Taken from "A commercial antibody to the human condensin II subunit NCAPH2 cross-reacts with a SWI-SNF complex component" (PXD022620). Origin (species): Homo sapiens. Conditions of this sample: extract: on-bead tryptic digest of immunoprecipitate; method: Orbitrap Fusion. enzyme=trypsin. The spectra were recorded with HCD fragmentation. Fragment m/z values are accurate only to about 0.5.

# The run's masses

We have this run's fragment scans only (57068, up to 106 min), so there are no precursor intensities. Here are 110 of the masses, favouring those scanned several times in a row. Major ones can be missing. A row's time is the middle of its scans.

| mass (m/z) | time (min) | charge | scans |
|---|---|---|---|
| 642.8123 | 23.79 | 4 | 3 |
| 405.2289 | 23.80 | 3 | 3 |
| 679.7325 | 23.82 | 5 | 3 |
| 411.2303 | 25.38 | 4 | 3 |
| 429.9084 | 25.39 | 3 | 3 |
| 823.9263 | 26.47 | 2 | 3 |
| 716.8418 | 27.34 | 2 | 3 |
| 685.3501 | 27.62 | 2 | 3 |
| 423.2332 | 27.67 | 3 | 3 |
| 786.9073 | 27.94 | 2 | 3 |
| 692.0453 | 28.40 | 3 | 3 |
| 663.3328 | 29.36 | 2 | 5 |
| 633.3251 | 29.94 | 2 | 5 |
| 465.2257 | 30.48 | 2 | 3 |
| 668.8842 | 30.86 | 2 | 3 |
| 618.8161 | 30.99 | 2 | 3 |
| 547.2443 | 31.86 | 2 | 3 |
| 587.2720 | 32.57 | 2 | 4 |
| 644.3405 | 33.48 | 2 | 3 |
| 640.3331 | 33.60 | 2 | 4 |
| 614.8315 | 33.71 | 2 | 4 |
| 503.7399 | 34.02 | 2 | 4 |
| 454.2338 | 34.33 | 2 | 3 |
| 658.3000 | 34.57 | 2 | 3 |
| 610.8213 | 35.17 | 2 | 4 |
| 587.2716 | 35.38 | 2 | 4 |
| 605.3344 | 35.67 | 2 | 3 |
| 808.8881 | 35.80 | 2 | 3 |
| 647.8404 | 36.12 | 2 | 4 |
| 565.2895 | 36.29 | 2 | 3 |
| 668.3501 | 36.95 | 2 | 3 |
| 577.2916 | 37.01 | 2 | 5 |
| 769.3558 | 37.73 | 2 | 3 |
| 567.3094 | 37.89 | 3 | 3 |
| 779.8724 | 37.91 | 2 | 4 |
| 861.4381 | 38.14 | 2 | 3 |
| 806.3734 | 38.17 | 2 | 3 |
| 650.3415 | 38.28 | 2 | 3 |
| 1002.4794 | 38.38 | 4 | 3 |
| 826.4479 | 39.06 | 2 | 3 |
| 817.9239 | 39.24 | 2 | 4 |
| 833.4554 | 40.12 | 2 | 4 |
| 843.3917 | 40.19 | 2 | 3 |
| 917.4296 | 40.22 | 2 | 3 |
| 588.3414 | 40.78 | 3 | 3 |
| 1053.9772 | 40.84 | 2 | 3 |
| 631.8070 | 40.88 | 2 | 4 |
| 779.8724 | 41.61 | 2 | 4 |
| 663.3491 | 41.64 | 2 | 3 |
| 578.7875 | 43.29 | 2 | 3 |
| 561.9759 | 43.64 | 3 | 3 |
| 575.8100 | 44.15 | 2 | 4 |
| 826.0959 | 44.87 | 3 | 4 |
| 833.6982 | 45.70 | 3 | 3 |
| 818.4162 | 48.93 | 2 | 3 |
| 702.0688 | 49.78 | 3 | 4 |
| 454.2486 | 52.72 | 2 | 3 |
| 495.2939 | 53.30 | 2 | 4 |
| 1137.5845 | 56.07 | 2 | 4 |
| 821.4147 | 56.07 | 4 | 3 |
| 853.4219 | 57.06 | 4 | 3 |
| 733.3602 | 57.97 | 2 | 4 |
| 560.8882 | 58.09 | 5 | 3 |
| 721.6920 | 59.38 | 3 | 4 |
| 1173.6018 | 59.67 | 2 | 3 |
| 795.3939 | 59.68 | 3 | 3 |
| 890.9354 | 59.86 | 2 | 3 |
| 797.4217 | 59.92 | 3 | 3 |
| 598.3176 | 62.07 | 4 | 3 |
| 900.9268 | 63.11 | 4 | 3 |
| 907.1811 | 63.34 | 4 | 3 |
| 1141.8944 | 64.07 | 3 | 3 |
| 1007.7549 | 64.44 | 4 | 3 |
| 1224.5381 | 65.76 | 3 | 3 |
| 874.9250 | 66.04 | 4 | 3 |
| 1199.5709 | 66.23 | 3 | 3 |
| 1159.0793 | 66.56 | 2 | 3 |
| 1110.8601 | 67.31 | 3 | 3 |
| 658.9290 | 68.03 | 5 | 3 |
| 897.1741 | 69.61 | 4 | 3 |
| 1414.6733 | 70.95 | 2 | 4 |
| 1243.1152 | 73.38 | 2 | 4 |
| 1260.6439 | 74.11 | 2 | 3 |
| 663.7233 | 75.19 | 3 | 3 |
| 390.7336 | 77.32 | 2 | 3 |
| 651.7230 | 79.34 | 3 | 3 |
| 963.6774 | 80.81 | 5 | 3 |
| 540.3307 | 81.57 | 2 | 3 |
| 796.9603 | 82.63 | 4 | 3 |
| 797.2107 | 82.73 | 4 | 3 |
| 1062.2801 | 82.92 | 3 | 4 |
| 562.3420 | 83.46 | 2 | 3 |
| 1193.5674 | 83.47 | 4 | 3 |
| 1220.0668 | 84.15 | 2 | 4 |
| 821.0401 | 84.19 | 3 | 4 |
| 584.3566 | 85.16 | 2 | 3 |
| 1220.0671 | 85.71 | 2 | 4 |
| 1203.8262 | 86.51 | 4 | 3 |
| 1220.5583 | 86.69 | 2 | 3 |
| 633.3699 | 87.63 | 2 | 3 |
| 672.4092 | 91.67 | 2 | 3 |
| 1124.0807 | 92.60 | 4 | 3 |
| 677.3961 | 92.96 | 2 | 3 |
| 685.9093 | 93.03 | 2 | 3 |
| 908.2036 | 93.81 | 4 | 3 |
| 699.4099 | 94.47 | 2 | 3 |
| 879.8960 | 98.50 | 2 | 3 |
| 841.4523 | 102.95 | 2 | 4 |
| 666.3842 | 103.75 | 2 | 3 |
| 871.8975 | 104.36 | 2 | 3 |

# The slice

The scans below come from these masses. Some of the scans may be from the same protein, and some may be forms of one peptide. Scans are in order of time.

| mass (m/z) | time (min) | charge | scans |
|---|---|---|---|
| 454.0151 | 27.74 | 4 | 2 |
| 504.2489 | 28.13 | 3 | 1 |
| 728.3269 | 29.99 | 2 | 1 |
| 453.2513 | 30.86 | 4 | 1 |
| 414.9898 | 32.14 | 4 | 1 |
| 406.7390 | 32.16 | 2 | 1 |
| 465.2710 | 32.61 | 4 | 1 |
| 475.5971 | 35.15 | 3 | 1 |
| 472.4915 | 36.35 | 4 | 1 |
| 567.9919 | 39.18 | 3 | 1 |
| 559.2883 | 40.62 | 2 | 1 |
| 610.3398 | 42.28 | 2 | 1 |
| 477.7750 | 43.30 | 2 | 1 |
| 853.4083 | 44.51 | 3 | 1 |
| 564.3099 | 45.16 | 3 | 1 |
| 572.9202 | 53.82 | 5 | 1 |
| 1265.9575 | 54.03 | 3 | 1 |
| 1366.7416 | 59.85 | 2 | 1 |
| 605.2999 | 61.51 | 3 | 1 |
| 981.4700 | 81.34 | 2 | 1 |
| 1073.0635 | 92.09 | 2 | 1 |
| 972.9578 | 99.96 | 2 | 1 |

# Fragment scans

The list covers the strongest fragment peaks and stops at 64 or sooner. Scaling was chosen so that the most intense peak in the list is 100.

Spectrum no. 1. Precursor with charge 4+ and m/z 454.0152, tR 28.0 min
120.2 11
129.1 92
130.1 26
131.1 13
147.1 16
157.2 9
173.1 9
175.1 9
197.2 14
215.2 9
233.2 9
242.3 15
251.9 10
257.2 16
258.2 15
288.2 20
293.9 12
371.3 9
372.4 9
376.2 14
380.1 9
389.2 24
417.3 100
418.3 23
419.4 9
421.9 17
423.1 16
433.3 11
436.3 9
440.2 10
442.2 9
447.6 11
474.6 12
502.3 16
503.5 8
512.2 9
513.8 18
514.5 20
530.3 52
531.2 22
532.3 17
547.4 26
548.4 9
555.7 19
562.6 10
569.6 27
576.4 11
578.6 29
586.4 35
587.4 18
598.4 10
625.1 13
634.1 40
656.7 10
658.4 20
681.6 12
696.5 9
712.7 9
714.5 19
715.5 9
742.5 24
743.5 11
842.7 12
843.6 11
Annotation:
ion	m/z
y1 +K	147.1
y3 +TQ	376.2
y5 +PL	586.4
y5²⁺	293.9
y6 +K	714.5
y7 +K	842.7
y7²⁺	421.9
y10²⁺ +EAI	578.6
b2 +RM	288.2
b3 +E	417.3
b4 +I	530.3
b5 +Q	658.4
y2-H2O	257.2
y6-H2O	696.5
a3	389.2
a4	502.3
a1 or y1-H2O	129.1
y9²⁺ or b13³⁺	513.8
b3 13C	418.3
b4 13C	531.2
y5 13C	587.4
y6 13C	715.5
Top hit: RMEIQEAIKKPLTQK
Conf.: firm, 99%
Close rivals: none found
From: SWI/SNF-related matrix-associated actin-dependent regulator of chromatin subfamily D member 2 (SMARCD2, Q92925)

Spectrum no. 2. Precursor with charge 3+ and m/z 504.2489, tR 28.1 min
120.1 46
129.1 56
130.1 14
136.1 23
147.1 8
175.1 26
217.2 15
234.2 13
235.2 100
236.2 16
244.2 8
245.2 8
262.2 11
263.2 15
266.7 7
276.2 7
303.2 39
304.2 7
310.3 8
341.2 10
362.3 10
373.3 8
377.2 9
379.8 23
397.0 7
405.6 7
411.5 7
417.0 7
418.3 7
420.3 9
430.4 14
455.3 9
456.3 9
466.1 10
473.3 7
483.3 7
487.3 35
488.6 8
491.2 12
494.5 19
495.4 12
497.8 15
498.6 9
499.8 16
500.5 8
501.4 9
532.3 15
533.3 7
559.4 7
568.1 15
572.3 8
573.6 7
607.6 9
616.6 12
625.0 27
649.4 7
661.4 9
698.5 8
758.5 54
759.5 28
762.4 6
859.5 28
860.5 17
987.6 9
Annotation:
ion	m/z
y1 +R	175.1
y2 +K	303.2
y3 +D	418.3
y4 +N	532.3
y4²⁺	266.7
y5 +E	661.4
y6 +P	758.5
y6²⁺	379.8
y7 +T	859.5
y7²⁺	430.4
y8 +K	987.6
y8²⁺	494.5
y9²⁺ +F	568.1
y10²⁺ +N	625.0
y11²⁺ +F	698.5
y11³⁺	466.1
b2 +DF	263.2
b3 +N	377.2
a2	235.2
imm. F	120.1
y4 13C	533.3
y6 13C	759.5
y7 13C	860.5
Top hit: DFNFKTPENDKR
Conf.: firm, 99%
Close rivals: none found
From: Microcephalin (MCPH1, Q8NEM0)

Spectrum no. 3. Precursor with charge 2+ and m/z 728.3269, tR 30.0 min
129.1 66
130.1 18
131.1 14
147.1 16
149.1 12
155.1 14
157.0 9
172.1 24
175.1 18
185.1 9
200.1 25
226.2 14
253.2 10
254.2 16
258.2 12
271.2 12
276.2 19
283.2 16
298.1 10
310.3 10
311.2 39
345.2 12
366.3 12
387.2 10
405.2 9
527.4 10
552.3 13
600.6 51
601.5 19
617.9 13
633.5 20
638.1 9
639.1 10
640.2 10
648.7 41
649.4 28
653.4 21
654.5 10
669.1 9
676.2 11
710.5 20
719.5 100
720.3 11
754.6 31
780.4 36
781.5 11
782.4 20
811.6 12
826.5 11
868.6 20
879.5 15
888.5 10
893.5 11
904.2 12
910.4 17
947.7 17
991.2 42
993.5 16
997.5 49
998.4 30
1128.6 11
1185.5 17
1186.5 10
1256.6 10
Annotation:
ion	m/z
y1 +K	147.1
y2 +E	276.2
y3 +E	405.2
y4 +F	552.3
y5 +T	653.4
y6 +E	782.4
y7 +Q	910.4
y8 +S	997.5
y9 +M	1128.6
y10 +G	1185.5
y11 +A	1256.6
b2 +QA	200.1
b3 +A	271.2
y1-H2O	129.1
y2-H2O	258.2
y3-H2O	387.2
y7-NH3	893.5
b3-H2O	253.2
b3-NH3	254.2
b4-NH3	311.2
a2	172.1
prec-H2O²⁺	719.5
y5 13C	654.5
y8 13C	998.4
y10 13C	1186.5
Top hit: QAAGMSQETFEEK
Conf.: firm, 99%
Close rivals: none found
From: Microcephalin (MCPH1, Q8NEM0)

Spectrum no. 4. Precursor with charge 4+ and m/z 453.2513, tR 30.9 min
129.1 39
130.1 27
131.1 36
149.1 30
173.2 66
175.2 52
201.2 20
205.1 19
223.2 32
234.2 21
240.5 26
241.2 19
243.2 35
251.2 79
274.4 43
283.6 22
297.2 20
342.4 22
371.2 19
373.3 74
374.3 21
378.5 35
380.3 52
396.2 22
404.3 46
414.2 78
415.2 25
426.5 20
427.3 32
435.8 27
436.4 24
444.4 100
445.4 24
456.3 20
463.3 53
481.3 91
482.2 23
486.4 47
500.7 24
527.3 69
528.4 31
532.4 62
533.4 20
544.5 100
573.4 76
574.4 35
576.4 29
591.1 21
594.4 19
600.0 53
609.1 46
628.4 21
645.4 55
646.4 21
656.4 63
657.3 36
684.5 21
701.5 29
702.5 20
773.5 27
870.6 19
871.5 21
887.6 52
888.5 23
Annotation:
ion	m/z
y1 +R	175.2
y3 +TQ	404.3
y4 +K	532.4
y5 +L	645.4
y6 +Q	773.5
y7 +N	887.6
y7²⁺	444.4
y9²⁺ +SI	544.5
y10²⁺ +E	609.1
b2 +IH	251.2
b3 +E	380.3
b4 +T	481.3
b4²⁺	241.2
b5 +I	594.4
y7-NH3	870.6
b4-H2O	463.3
b5-H2O	576.4
a2	223.2
b4 13C	482.2
y4 13C	533.4
y5 13C	646.4
y7 13C	888.5
Top hit: IHETIESINQLKTQR
Conf.: firm, 99%
Close rivals: none found
From: SWI/SNF-related matrix-associated actin-dependent regulator of chromatin subfamily D member 2 (SMARCD2, Q92925)

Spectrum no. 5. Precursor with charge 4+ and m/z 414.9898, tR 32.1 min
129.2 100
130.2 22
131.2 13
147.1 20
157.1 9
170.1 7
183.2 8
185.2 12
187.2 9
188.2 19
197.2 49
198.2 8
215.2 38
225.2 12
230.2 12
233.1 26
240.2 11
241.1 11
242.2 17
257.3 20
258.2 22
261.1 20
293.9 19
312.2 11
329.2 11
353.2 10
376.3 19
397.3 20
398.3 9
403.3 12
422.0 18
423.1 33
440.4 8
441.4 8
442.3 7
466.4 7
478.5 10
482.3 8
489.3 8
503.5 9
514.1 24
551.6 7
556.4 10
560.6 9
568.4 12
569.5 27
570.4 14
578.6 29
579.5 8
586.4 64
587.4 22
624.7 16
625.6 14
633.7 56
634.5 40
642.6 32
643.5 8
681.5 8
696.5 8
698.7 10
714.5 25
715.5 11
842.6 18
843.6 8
Compared with scan 1, this peptide measures about 156.10 Da lighter. Recurring here: scan 1's y1, y3, y5, y5²⁺, y6, y7, y7²⁺ and y10²⁺. Shifted by that mass: scan 1's b3 to 261.1 (b2 here).
Annotation:
ion	m/z
y1 +K	147.1
y3 +TQ	376.3
y4 +L	489.3
y5 +P	586.4
y5²⁺	293.9
y6 +K	714.5
y7 +K	842.6
y7²⁺	422.0
y8²⁺ +I	478.5
y9²⁺ +A	514.1
y10²⁺ +E	578.6
y11²⁺ +Q	642.6
y12³⁺ +I	466.4
b2 +ME	261.1
y1-H2O	129.2
y2-NH3	258.2
y5-H2O	568.4
y6-H2O	696.5
a2	233.1
y5 13C	587.4
y6 13C	715.5
y7 13C	843.6
Top hit: MEIQEAIKKPLTQK
Conf.: firm, 99%
Close rivals: none found
From: SWI/SNF-related matrix-associated actin-dependent regulator of chromatin subfamily D member 2 (SMARCD2, Q92925)

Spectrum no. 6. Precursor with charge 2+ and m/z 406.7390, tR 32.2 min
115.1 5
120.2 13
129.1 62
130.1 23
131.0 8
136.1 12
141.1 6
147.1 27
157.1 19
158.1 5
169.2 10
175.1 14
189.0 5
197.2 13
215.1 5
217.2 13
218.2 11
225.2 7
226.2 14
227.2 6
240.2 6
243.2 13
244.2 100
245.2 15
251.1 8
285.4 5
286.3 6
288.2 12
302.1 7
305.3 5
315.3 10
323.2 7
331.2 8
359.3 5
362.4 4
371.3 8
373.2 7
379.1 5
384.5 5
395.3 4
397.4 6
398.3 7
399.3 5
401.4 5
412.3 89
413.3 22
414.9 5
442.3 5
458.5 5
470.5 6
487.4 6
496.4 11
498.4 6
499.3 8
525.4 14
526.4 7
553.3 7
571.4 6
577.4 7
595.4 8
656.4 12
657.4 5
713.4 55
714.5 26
Annotation:
ion	m/z
y1 +K	147.1
y2 +P	244.2
y3 +A	315.3
y4 +P	412.3
y5 +I	525.4
y6 +M	656.4
y7 +G	713.4
b2 +VG	157.1
b3 +M	288.2
b4 +I	401.4
b5 +P	498.4
y2-H2O	226.2
y4-NH3	395.3
a2	129.1
a4	373.2
y4 13C	413.3
y6 13C	657.4
y7 13C	714.5
Top hit: VGMIPAPK
Conf.: firm, 99%
Close rivals: none found
From: SURP and G-patch domain-containing protein 2 (SUGP2, Q8IX01)

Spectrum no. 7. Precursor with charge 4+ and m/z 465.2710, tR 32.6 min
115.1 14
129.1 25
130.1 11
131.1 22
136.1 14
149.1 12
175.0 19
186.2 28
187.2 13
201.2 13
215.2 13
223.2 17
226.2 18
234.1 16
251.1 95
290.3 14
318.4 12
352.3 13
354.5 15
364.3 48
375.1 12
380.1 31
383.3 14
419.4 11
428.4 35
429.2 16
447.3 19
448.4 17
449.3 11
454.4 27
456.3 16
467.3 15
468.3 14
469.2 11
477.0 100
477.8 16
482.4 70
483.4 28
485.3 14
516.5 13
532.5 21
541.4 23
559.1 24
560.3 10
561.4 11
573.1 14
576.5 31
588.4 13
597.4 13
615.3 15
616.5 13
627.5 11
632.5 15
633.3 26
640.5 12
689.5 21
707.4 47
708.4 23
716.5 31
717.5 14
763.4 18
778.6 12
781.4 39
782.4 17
Annotation:
ion	m/z
y1 +R	175.0
y5	627.5
y7²⁺ +PM	428.4
y8²⁺ +P	477.0
y10²⁺ +AQ	576.5
y11²⁺ +Q	640.5
b3 +RLL	383.3
b4 +V	482.4
b5²⁺ +P	290.3
b6 +Q	707.4
b6²⁺	354.5
b7 +A	778.6
b5-H2O	561.4
a1	129.1
b4 13C	483.4
b6 13C	708.4
Top hit: RLLVPQAQPPMPAQRR
Conf.: firm, 99%
Close rivals: none found
From: SWI/SNF-related matrix-associated actin-dependent regulator of chromatin subfamily D member 2 (SMARCD2, Q92925)

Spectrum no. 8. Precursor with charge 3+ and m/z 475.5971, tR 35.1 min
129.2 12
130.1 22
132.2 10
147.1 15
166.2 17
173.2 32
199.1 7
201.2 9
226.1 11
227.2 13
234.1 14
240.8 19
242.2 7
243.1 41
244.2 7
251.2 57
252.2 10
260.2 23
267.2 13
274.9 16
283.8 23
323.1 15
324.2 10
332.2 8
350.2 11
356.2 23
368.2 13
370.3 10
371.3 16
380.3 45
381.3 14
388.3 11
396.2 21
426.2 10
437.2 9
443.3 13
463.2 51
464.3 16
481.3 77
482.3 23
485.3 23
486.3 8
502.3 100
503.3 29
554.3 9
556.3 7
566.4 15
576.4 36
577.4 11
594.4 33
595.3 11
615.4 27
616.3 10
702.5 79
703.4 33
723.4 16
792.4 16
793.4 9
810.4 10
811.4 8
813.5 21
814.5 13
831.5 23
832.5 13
Compared with scan 4, this peptide measures about 385.21 Da lighter. The peaks in common include that scan's b2, b3, b4 and b5. Shifted by that mass: that scan's y4 to 147.1 (y1 here), y5 to 260.2 (y2 here), y6 to 388.3 (y3 here), y7 to 502.3 (y4 here).
Annotation:
ion	m/z
y1 +K	147.1
y2 +L	260.2
y3 +Q	388.3
y4 +N	502.3
y5 +I	615.4
y6 +S	702.5
y7 +E	831.5
b2 +IH	251.2
b3 +E	380.3
b4 +T	481.3
b5 +I	594.4
b6 +E	723.4
b7 +S	810.4
y1-H2O	129.2
y1-NH3	130.1
y2-H2O	242.2
y3-H2O	370.3
y3-NH3	371.3
y4-NH3	485.3
b4-H2O	463.2
b5-H2O	576.4
b7-H2O	792.4
a5	566.4
b3 13C	381.3
b4-H2O 13C	464.3
b4 13C	482.3
y4-NH3 13C	486.3
y4 13C	503.3
b5-H2O 13C	577.4
b5 13C	595.3
y5 13C	616.3
y6 13C	703.4
b7-H2O 13C	793.4
y7 13C	832.5
Top hit: IHETIESINQLK
Conf.: firm, 99%
Close rivals: none found
From: SWI/SNF-related matrix-associated actin-dependent regulator of chromatin subfamily D member 2 (SMARCD2, Q92925) (or a close relative)

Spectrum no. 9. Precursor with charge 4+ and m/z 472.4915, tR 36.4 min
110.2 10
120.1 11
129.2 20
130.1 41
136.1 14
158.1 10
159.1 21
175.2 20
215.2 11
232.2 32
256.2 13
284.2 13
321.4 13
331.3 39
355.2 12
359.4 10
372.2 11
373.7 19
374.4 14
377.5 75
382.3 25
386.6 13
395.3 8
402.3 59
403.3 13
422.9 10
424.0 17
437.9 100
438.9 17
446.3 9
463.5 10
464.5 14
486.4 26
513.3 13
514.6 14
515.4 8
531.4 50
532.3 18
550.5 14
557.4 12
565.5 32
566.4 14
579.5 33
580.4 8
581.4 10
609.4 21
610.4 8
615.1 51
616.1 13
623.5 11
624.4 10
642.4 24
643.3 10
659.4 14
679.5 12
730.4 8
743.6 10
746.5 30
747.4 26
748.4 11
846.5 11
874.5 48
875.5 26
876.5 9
Annotation:
ion	m/z
y1 +R	175.2
y2 +G	232.2
y3 +V	331.3
y4 +A	402.3
y5 +E	531.4
y6 +Q	659.4
y7 +A	730.4
b4	446.3
b5 +Y	609.4
b6 +H	746.5
b7 +Q	874.5
b7²⁺	437.9
b8²⁺ +P	486.4
b9²⁺ +W	579.5
b10²⁺ +A	615.1
b12²⁺ +QE	743.6
y2-NH3	215.2
y5-H2O	513.3
y6-NH3	642.4
a1	129.2
a5	581.4
a7	846.5
imm. H	110.2
imm. F	120.1
imm. Y	136.1
imm. W	159.1
y4 13C	403.3
y5 13C	532.3
b5 13C	610.4
y6-NH3 13C	643.3
b7 13C	875.5
Top hit: RAAFYHQPWAQEAVGR
Conf.: firm, 99%
Close rivals: none found
From: SWI/SNF-related matrix-associated actin-dependent regulator of chromatin subfamily D member 2 (SMARCD2, Q92925)

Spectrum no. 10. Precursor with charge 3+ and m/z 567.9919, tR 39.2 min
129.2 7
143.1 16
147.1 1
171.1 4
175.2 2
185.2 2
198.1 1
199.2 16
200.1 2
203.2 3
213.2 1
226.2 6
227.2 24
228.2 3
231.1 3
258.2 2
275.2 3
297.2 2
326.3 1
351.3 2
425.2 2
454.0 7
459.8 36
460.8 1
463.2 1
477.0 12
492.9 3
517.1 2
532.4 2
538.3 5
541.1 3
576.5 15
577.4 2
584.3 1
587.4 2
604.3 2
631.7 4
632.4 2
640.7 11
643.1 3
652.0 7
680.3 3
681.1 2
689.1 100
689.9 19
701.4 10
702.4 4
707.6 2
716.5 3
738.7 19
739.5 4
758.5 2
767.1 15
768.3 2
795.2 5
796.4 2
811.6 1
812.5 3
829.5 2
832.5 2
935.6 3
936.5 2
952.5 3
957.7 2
Compared with scan 7, this peptide measures about 156.10 Da lighter. Recurring here: scan 7's y1, y8²⁺, y10²⁺ and y11²⁺. Shifted by that mass: scan 7's b3 to 227.2 (b2 here).
Annotation:
ion	m/z
y1 +R	175.2
y6	758.5
y8 +PP	952.5
y8²⁺	477.0
y10²⁺ +AQ	576.5
y11²⁺ +Q	640.7
y12²⁺ +P	689.1
y12³⁺	459.8
y13²⁺ +V	738.7
y14²⁺ +L	795.2
b2 +LL	227.2
b10²⁺	538.3
b8-H2O	829.5
a2	199.2
Top hit: LLVPQAQPPMPAQRR
Conf.: firm, 99%
Close rivals: none found
From: SWI/SNF-related matrix-associated actin-dependent regulator of chromatin subfamily D member 2 (SMARCD2, Q92925)

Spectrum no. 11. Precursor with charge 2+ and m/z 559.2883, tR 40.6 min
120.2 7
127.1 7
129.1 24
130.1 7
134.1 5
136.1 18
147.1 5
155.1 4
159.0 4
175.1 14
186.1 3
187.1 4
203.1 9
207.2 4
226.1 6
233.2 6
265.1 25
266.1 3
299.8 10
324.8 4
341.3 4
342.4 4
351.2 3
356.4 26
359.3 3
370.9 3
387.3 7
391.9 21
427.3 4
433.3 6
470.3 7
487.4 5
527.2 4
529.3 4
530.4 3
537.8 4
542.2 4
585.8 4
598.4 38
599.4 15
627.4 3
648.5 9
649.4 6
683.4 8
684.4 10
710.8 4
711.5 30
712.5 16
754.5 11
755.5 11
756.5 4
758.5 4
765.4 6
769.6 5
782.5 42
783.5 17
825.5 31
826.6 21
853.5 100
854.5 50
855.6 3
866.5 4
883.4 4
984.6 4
Annotation:
ion	m/z
y1 +D	134.1
y2 +M	265.1
y6	648.5
b3 +RAI	341.3
b4 +E	470.3
b5 +Q	598.4
b5²⁺	299.8
b6 +L	711.5
b6²⁺	356.4
b7 +A	782.5
b7²⁺	391.9
b8 +A	853.5
b9 +M	984.6
b7-NH3	765.4
a1	129.1
a6	683.4
a7	754.5
a8	825.5
b5 13C	599.4
b6 13C	712.5
b7 13C	783.5
b8 13C	854.5
Top hit: RAIEQLAAMD
Conf.: firm, 99%
Close rivals: none found
From: Baculoviral IAP repeat-containing protein 5 (BIRC5, O15392)

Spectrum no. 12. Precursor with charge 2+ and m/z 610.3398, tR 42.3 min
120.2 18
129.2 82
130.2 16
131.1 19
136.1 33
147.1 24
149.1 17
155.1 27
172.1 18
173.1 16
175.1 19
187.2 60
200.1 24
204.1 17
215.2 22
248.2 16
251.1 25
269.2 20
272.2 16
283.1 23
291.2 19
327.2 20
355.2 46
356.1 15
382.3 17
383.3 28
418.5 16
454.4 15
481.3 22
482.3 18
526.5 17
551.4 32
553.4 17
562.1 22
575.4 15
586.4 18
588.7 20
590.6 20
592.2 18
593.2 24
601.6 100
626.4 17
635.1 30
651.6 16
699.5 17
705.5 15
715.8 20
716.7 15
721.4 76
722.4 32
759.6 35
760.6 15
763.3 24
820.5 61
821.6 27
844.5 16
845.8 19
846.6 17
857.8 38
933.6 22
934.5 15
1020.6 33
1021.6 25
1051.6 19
Annotation:
ion	m/z
y1 +K	147.1
y2 +G	204.1
y3 +S	291.2
y4 +Y	454.4
y5 +P	551.4
y7 +IG	721.4
y8 +V	820.5
y9 +I	933.6
y10 +S	1020.6
b2 +QA	200.1
y2-NH3	187.2
b3-H2O	269.2
b4-H2O	382.3
b4-NH3	383.3
b5-H2O	481.3
a2	172.1
prec-H2O²⁺	601.6
imm. Y	136.1
y7 13C	722.4
y8 13C	821.6
y9 13C	934.5
y10 13C	1021.6
Top hit: QASIVIGPYSGK
Conf.: firm, 99%
Close rivals: none found
From: Microcephalin (MCPH1, Q8NEM0)

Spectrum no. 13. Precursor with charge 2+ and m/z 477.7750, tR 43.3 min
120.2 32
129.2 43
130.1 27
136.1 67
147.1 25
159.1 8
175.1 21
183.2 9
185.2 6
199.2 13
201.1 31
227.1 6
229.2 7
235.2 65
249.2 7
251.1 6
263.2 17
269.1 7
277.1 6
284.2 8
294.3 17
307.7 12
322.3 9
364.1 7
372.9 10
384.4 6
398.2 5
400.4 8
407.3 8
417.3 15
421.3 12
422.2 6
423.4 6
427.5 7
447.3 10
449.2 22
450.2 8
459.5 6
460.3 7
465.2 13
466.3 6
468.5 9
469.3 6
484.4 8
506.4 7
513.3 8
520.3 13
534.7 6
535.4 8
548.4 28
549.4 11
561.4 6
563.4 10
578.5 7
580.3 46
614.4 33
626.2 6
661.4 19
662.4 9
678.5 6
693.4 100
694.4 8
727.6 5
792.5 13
Annotation:
ion	m/z
y1 +K	147.1
y3 +IF	407.3
y4 +V	506.4
y6²⁺ +TH	372.9
b4	449.2
b5 +V	548.4
b6 +I	661.4
y1-H2O	129.2
y2-NH3	277.1
a2	183.2
a3	284.2
a4	421.3
a5	520.3
y2 or b3-H2O	294.3
y5²⁺ or b6-H2O²⁺	322.3
imm. F	120.2
b4 13C	450.2
b5 13C	549.4
b6 13C	662.4
Top hit: (-17.03)-QVTHVIFK
Conf.: firm, 99%
Close rivals: none found
From: Microcephalin (MCPH1, Q8NEM0)

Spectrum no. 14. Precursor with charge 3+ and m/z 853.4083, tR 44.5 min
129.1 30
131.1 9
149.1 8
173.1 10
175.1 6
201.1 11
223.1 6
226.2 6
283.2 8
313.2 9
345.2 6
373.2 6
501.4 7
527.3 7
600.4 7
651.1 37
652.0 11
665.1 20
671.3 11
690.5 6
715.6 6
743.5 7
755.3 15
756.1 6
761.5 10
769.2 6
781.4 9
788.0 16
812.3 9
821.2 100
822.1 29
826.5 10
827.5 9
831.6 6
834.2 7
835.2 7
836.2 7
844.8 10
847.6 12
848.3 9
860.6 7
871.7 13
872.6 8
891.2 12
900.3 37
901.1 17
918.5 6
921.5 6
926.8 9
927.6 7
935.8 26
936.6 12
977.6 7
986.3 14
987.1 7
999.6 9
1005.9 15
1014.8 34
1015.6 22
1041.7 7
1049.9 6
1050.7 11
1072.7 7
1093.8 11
Annotation:
ion	m/z
y1 +R	175.1
y5	690.5
y6 +A	761.5
y7 +V	860.6
y13²⁺	715.6
y16²⁺ +PGG	821.2
y17²⁺ +T	871.7
y18²⁺ +G	900.3
y19²⁺ +A	935.8
y20²⁺ +T	986.3
y21²⁺ +G	1014.8
y22²⁺ +A	1049.9
y23²⁺ +S	1093.8
b2 +AE	201.1
b4 +GD	373.2
b11	918.5
b13 +PG	1072.7
y6-H2O	743.5
b8-H2O	671.3
a2	173.1
prec-H2O³⁺	847.6
Top hit: AEGDSAGTAGTPGGTPAGDKVASWELR
Conf.: firm, 99%
Close rivals: none found
From: SWI/SNF-related matrix-associated actin-dependent regulator of chromatin subfamily D member 2 (SMARCD2, Q92925)

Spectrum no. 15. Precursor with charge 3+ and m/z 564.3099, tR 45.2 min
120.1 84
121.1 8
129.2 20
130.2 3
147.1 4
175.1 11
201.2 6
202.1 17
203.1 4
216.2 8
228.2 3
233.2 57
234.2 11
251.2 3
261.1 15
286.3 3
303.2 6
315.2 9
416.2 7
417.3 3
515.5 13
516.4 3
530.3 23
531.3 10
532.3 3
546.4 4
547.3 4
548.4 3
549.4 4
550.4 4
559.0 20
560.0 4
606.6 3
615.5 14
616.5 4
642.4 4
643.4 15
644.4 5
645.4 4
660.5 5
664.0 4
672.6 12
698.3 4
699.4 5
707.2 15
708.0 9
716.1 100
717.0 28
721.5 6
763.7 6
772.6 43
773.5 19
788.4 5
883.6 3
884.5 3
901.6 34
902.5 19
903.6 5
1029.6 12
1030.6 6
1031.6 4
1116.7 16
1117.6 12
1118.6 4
Annotation:
ion	m/z
y1 +R	175.1
y2 +Q	303.2
y3 +L	416.2
y4 +N	530.3
y5 +I	643.4
y7 +EE	901.6
y8 +K	1029.6
y9 +S	1116.7
y9²⁺	559.0
y10²⁺ +L	615.5
y11²⁺ +N	672.6
y12²⁺ +S	716.1
b2 +FL	261.1
y2-NH3	286.3
a2	233.2
a5	547.3
y8²⁺ or y13³⁺	515.5
y13²⁺ or y6	772.6
imm. F	120.1
y4 13C	531.3
y7 13C	902.5
y9 13C	1117.6
Top hit: FLSNLSKEEINLQR
Conf.: firm, 99%
Close rivals: none found
From: Microcephalin (MCPH1, Q8NEM0)

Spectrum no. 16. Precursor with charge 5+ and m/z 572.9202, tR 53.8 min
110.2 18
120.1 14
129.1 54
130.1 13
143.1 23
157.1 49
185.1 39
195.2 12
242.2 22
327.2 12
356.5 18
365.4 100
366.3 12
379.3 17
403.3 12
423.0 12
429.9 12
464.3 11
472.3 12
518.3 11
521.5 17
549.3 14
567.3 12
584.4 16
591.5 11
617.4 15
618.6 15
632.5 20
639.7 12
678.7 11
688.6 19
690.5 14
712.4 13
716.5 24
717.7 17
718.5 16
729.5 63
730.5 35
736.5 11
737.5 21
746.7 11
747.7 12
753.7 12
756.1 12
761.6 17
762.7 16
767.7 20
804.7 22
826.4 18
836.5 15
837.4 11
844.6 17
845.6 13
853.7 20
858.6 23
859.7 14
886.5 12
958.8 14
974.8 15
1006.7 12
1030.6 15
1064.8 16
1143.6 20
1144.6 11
Annotation:
ion	m/z
y3 +QKK	403.3
y4 +D	518.3
y5 +N	632.5
y6 +P	729.5
y6²⁺	365.4
y8²⁺ +VD	472.3
y9 +S	1030.6
y10 +I	1143.6
y12²⁺ +HV	690.5
y13²⁺ +N	747.7
y15²⁺ +VI	853.7
y17²⁺ +PI	958.8
y19²⁺ +PD	1064.8
b2 +LA	185.1
b3 +G	242.2
y1-H2O	129.1
y6-NH3	712.4
b7-NH3	716.5
a2	157.1
a4	327.2
y7 or y15-H2O²⁺	844.6
imm. H	110.2
y6 13C	730.5
y10 13C	1144.6
Top hit: LAGLLQHPDPIVINHVISVDPNDQKK
Conf.: firm, 99%
Close rivals: none found
From: SWI/SNF-related matrix-associated actin-dependent regulator of chromatin subfamily D member 2 (SMARCD2, Q92925)

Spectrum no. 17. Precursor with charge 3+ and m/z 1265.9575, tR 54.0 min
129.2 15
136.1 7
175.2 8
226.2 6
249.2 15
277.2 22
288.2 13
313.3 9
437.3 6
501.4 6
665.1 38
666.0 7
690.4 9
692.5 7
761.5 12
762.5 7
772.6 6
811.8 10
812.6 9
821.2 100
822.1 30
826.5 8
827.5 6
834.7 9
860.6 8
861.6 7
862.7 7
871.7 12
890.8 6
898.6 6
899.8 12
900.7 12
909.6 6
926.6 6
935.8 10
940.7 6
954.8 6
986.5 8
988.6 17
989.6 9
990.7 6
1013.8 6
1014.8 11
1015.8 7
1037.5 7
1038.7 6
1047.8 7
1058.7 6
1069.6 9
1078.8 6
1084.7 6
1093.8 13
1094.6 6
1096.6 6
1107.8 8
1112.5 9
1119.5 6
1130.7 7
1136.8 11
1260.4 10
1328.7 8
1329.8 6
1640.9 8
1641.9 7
Against scan 14, this peptide measures about 1237.65 Da heavier. Shared peaks include scan 14's y5, y6, y7, y16²⁺, y17²⁺, y19²⁺, y21²⁺ and y23²⁺.
Annotation:
ion	m/z
y1 +R	175.2
y2 +L	288.2
y5 +SWE	690.4
y6 +A	761.5
y7 +V	860.6
y8 +K	988.6
y12	1328.7
y12²⁺	665.1
y15²⁺ +GGT	772.6
y16 +P	1640.9
y16²⁺	821.2
y17²⁺ +T	871.7
y19²⁺ +AG	935.8
y21²⁺ +GT	1014.8
y23²⁺ +SA	1093.8
b2 +IY	277.2
b6	692.5
b22²⁺	1078.8
y23-H2O²⁺	1084.7
a2	249.2
b22-H2O²⁺ or y33³⁺	1069.6
prec-H2O³⁺	1260.4
imm. Y	136.1
y6 13C	762.5
y8 13C	989.6
y12 13C	1329.8
y16 13C	1641.9
Top hit: IYISNTFSPSKAEGDSAGTAGTPGGTPAGDKVASWELR
Conf.: good, 90%
Close rivals: none found
From: SWI/SNF-related matrix-associated actin-dependent regulator of chromatin subfamily D member 2 (SMARCD2, Q92925)

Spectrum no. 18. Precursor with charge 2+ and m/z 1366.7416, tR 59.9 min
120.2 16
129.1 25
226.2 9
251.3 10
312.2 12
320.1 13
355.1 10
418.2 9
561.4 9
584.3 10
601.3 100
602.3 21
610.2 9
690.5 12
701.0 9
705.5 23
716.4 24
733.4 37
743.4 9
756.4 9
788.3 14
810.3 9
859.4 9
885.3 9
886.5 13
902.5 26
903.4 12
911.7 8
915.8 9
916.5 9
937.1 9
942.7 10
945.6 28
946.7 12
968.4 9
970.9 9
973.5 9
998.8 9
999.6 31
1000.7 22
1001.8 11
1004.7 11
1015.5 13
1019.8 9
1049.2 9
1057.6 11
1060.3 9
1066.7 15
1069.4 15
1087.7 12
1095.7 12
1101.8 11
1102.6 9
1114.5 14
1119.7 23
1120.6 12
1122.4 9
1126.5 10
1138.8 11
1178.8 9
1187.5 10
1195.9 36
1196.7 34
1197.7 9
Relative to scan 16, the neutral mass is about 128.10 Da lighter. Moved by the same mass: scan 16's y6 to 601.3 (y5 here), y9 to 902.5 (y8 here), y10 to 1015.5 (y9 here).
Annotation:
ion	m/z
y5	601.3
y8 +SVD	902.5
y9 +I	1015.5
y10 +V	1114.5
b7	733.4
b9 +PD	945.6
y1-H2O	129.1
y5-NH3	584.3
a7	705.5
b7-NH3 or y6	716.4
y5 13C	602.3
y8 13C	903.4
b9 13C	946.7
Top hit: LAGLLQHPDPIVINHVISVDPNDQK
Conf.: good, 90%
Close rivals: none found
From: SWI/SNF-related matrix-associated actin-dependent regulator of chromatin subfamily D member 2 (SMARCD2, Q92925)

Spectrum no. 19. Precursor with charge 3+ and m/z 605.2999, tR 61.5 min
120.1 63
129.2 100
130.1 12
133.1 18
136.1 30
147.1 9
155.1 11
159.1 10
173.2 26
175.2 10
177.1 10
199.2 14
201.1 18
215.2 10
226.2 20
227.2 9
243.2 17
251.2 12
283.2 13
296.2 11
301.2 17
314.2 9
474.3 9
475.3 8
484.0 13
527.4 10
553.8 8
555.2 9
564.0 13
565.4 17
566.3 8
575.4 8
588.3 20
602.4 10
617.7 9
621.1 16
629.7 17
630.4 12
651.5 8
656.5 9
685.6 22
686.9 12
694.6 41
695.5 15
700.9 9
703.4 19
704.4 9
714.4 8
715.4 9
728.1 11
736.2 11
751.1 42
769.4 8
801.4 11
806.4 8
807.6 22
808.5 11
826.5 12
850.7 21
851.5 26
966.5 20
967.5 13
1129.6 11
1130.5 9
Annotation:
ion	m/z
y1 +R	175.2
y5	575.4
y6 +K	703.4
y7 +C	806.4
y9 +GC	966.5
y9²⁺	484.0
y10 +Y	1129.6
y10²⁺	565.4
y11²⁺ +E	629.7
y12²⁺ +E	694.6
y13²⁺ +L	751.1
y14²⁺ +L	807.6
b2 +LS	201.1
b3 +L	314.2
b3-H2O	296.2
a2	173.2
imm. Y	136.1
y6 13C	704.4
y9 13C	967.5
y10 13C	1130.5
Top hit: LSLLEEYGCCKELASR
Conf.: good, 90%
Close rivals: none found
From: Serine/threonine-protein kinase PLK1 (PLK1, P53350)

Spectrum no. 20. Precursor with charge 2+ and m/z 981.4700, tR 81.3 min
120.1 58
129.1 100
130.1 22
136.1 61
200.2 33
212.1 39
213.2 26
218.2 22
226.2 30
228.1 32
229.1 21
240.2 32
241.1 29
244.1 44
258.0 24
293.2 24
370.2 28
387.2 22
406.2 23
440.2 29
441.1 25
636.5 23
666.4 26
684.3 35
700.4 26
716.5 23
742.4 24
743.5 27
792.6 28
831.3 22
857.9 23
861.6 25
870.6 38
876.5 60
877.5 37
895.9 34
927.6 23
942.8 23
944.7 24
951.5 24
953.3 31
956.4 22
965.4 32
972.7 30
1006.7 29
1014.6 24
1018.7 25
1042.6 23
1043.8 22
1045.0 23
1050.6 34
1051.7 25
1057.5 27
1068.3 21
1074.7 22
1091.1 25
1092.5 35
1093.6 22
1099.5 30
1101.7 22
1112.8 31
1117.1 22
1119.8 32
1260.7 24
Annotation:
ion	m/z
y5	666.4
y7 +PI	876.5
y9 +CI	1092.5
y11 +PA	1260.7
b2 +QE	258.0
b3 +E	387.2
b8	870.6
y1-H2O	129.1
y9-H2O	1074.7
b2-H2O	240.2
b3-NH3	370.2
b4-H2O	440.2
b6-H2O	684.3
b9-NH3	956.4
b10-H2O	1068.3
prec-H2O²⁺	972.7
imm. F	120.1
y7 13C	877.5
y9 13C	1093.6
Top hit: QEEAEDPACIPIFWVSK
Conf.: good, 90%
Close rivals: none found
From: Serine/threonine-protein kinase PLK1 (PLK1, P53350)

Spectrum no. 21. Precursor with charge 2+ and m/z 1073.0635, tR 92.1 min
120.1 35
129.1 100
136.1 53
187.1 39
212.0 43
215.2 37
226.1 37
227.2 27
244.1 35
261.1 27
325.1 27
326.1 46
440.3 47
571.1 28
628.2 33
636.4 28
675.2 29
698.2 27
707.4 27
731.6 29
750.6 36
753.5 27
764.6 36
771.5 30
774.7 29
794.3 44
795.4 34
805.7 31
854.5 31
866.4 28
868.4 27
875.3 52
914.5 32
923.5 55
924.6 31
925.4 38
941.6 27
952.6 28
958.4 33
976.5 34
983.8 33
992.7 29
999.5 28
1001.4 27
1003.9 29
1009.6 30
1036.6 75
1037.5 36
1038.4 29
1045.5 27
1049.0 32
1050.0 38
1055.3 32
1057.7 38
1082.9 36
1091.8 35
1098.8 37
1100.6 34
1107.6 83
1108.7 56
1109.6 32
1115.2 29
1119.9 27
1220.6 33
Annotation:
ion	m/z
y7	794.3
y8 +E	923.5
y9 +L	1036.6
y10 +A	1107.6
y11 +L	1220.6
b2 +TL	215.2
b8	854.5
y2-NH3	261.1
a2	187.1
y8 13C	924.6
y9 13C	1037.5
y10 13C	1108.7
Top hit: TLSNPLDLALALETTNSLCR
Conf.: good, 90%
Close rivals: none found
From: SURP and G-patch domain-containing protein 2 (SUGP2, Q8IX01)

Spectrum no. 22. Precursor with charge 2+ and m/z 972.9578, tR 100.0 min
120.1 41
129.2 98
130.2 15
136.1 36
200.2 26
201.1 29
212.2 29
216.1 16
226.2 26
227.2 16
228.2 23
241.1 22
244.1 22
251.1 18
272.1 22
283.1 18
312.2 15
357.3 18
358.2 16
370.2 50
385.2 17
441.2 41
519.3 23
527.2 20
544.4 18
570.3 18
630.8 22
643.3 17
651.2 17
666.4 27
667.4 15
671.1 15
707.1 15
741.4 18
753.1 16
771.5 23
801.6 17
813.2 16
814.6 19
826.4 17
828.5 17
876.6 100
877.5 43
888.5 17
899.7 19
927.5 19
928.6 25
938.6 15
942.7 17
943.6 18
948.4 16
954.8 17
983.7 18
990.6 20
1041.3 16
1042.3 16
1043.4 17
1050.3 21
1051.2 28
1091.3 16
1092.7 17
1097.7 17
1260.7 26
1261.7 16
Against scan 20, this peptide measures about 17.02 Da lighter. The peaks in common include that scan's y5, y7, y9 and y11. Moved by the same mass: scan 20's b2 to 241.1, b3 to 370.2.
Annotation:
ion	m/z
y4	519.3
y5 +F	666.4
y7 +PI	876.6
y9 +CI	1092.7
y11 +PA	1260.7
y13²⁺ +ED	753.1
b2 +[-17.0265]-QE	241.1
b3 +E	370.2
b4 +A	441.2
b5 +E	570.3
y1-H2O	129.2
y2-H2O	216.1
imm. F	120.1
y5 13C	667.4
y7 13C	877.5
y11 13C	1261.7
Top hit: [-17.0265]-QEEAEDPACIPIFWVSK
Conf.: good, 90%
Close rivals: none found
From: Serine/threonine-protein kinase PLK1 (PLK1, P53350)

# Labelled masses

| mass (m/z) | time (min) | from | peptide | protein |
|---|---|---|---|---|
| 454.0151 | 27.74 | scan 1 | RMEIQEAIKKPLTQK | SMARCD2 |
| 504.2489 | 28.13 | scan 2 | DFNFKTPENDKR | MCPH1 |
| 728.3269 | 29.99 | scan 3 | QAAGMSQETFEEK | MCPH1 |
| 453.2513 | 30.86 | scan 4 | IHETIESINQLKTQR | SMARCD2 |
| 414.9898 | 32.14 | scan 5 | MEIQEAIKKPLTQK | SMARCD2 |
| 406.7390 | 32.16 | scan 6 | VGMIPAPK | SUGP2 |
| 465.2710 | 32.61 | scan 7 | RLLVPQAQPPMPAQRR | SMARCD2 |
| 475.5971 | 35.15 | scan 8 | IHETIESINQLK | SMARCD2 (or a close relative) |
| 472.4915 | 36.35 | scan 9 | RAAFYHQPWAQEAVGR | SMARCD2 |
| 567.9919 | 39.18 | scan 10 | LLVPQAQPPMPAQRR | SMARCD2 |
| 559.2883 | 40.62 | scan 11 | RAIEQLAAMD | BIRC5 |
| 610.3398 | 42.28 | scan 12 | QASIVIGPYSGK | MCPH1 |
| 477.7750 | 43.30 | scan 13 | (-17.03)-QVTHVIFK | MCPH1 |
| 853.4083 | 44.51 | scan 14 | AEGDSAGTAGTPGGTPAGDKVASWELR | SMARCD2 |
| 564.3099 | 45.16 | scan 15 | FLSNLSKEEINLQR | MCPH1 |
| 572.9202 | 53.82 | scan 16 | LAGLLQHPDPIVINHVISVDPNDQKK | SMARCD2 |
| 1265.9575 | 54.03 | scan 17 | IYISNTFSPSKAEGDSAGTAGTPGGTPAGDKVASWELR | SMARCD2 |
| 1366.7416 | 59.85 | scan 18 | LAGLLQHPDPIVINHVISVDPNDQK | SMARCD2 |
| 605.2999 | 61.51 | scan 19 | LSLLEEYGCCKELASR | PLK1 |
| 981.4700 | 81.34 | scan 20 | QEEAEDPACIPIFWVSK | PLK1 |
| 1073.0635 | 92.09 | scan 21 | TLSNPLDLALALETTNSLCR | SUGP2 |
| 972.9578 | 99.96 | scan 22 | [-17.0265]-QEEAEDPACIPIFWVSK | PLK1 |

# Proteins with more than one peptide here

- Scans 1, 4, 5, 7, 8, 9, 10, 14, 16, 17 and 18: 11 peptides of SWI/SNF-related matrix-associated actin-dependent regulator of chromatin subfamily D member 2 (SMARCD2, Q92925). These scans cover residues 118-133, 177-191, 196-233, 377-402, 440-454 and 494-509 of its 531 residues. 1 of the peptides could also come from a close relative.
- Scans 2, 3, 12, 13 and 15: 5 peptides of Microcephalin (MCPH1, Q8NEM0). These scans cover residues 46-53, 115-126, 291-304, 317-329 and 792-803 of its 835 residues.
- Scans 6 and 21: 2 peptides of SURP and G-patch domain-containing protein 2 (SUGP2, Q8IX01). These scans cover residues 458-477 and 960-967 of its 1082 residues.
- Scans 19, 20 and 22: 2 peptides of Serine/threonine-protein kinase PLK1 (PLK1, P53350). These scans cover residues 397-413 and 564-579 of its 603 residues.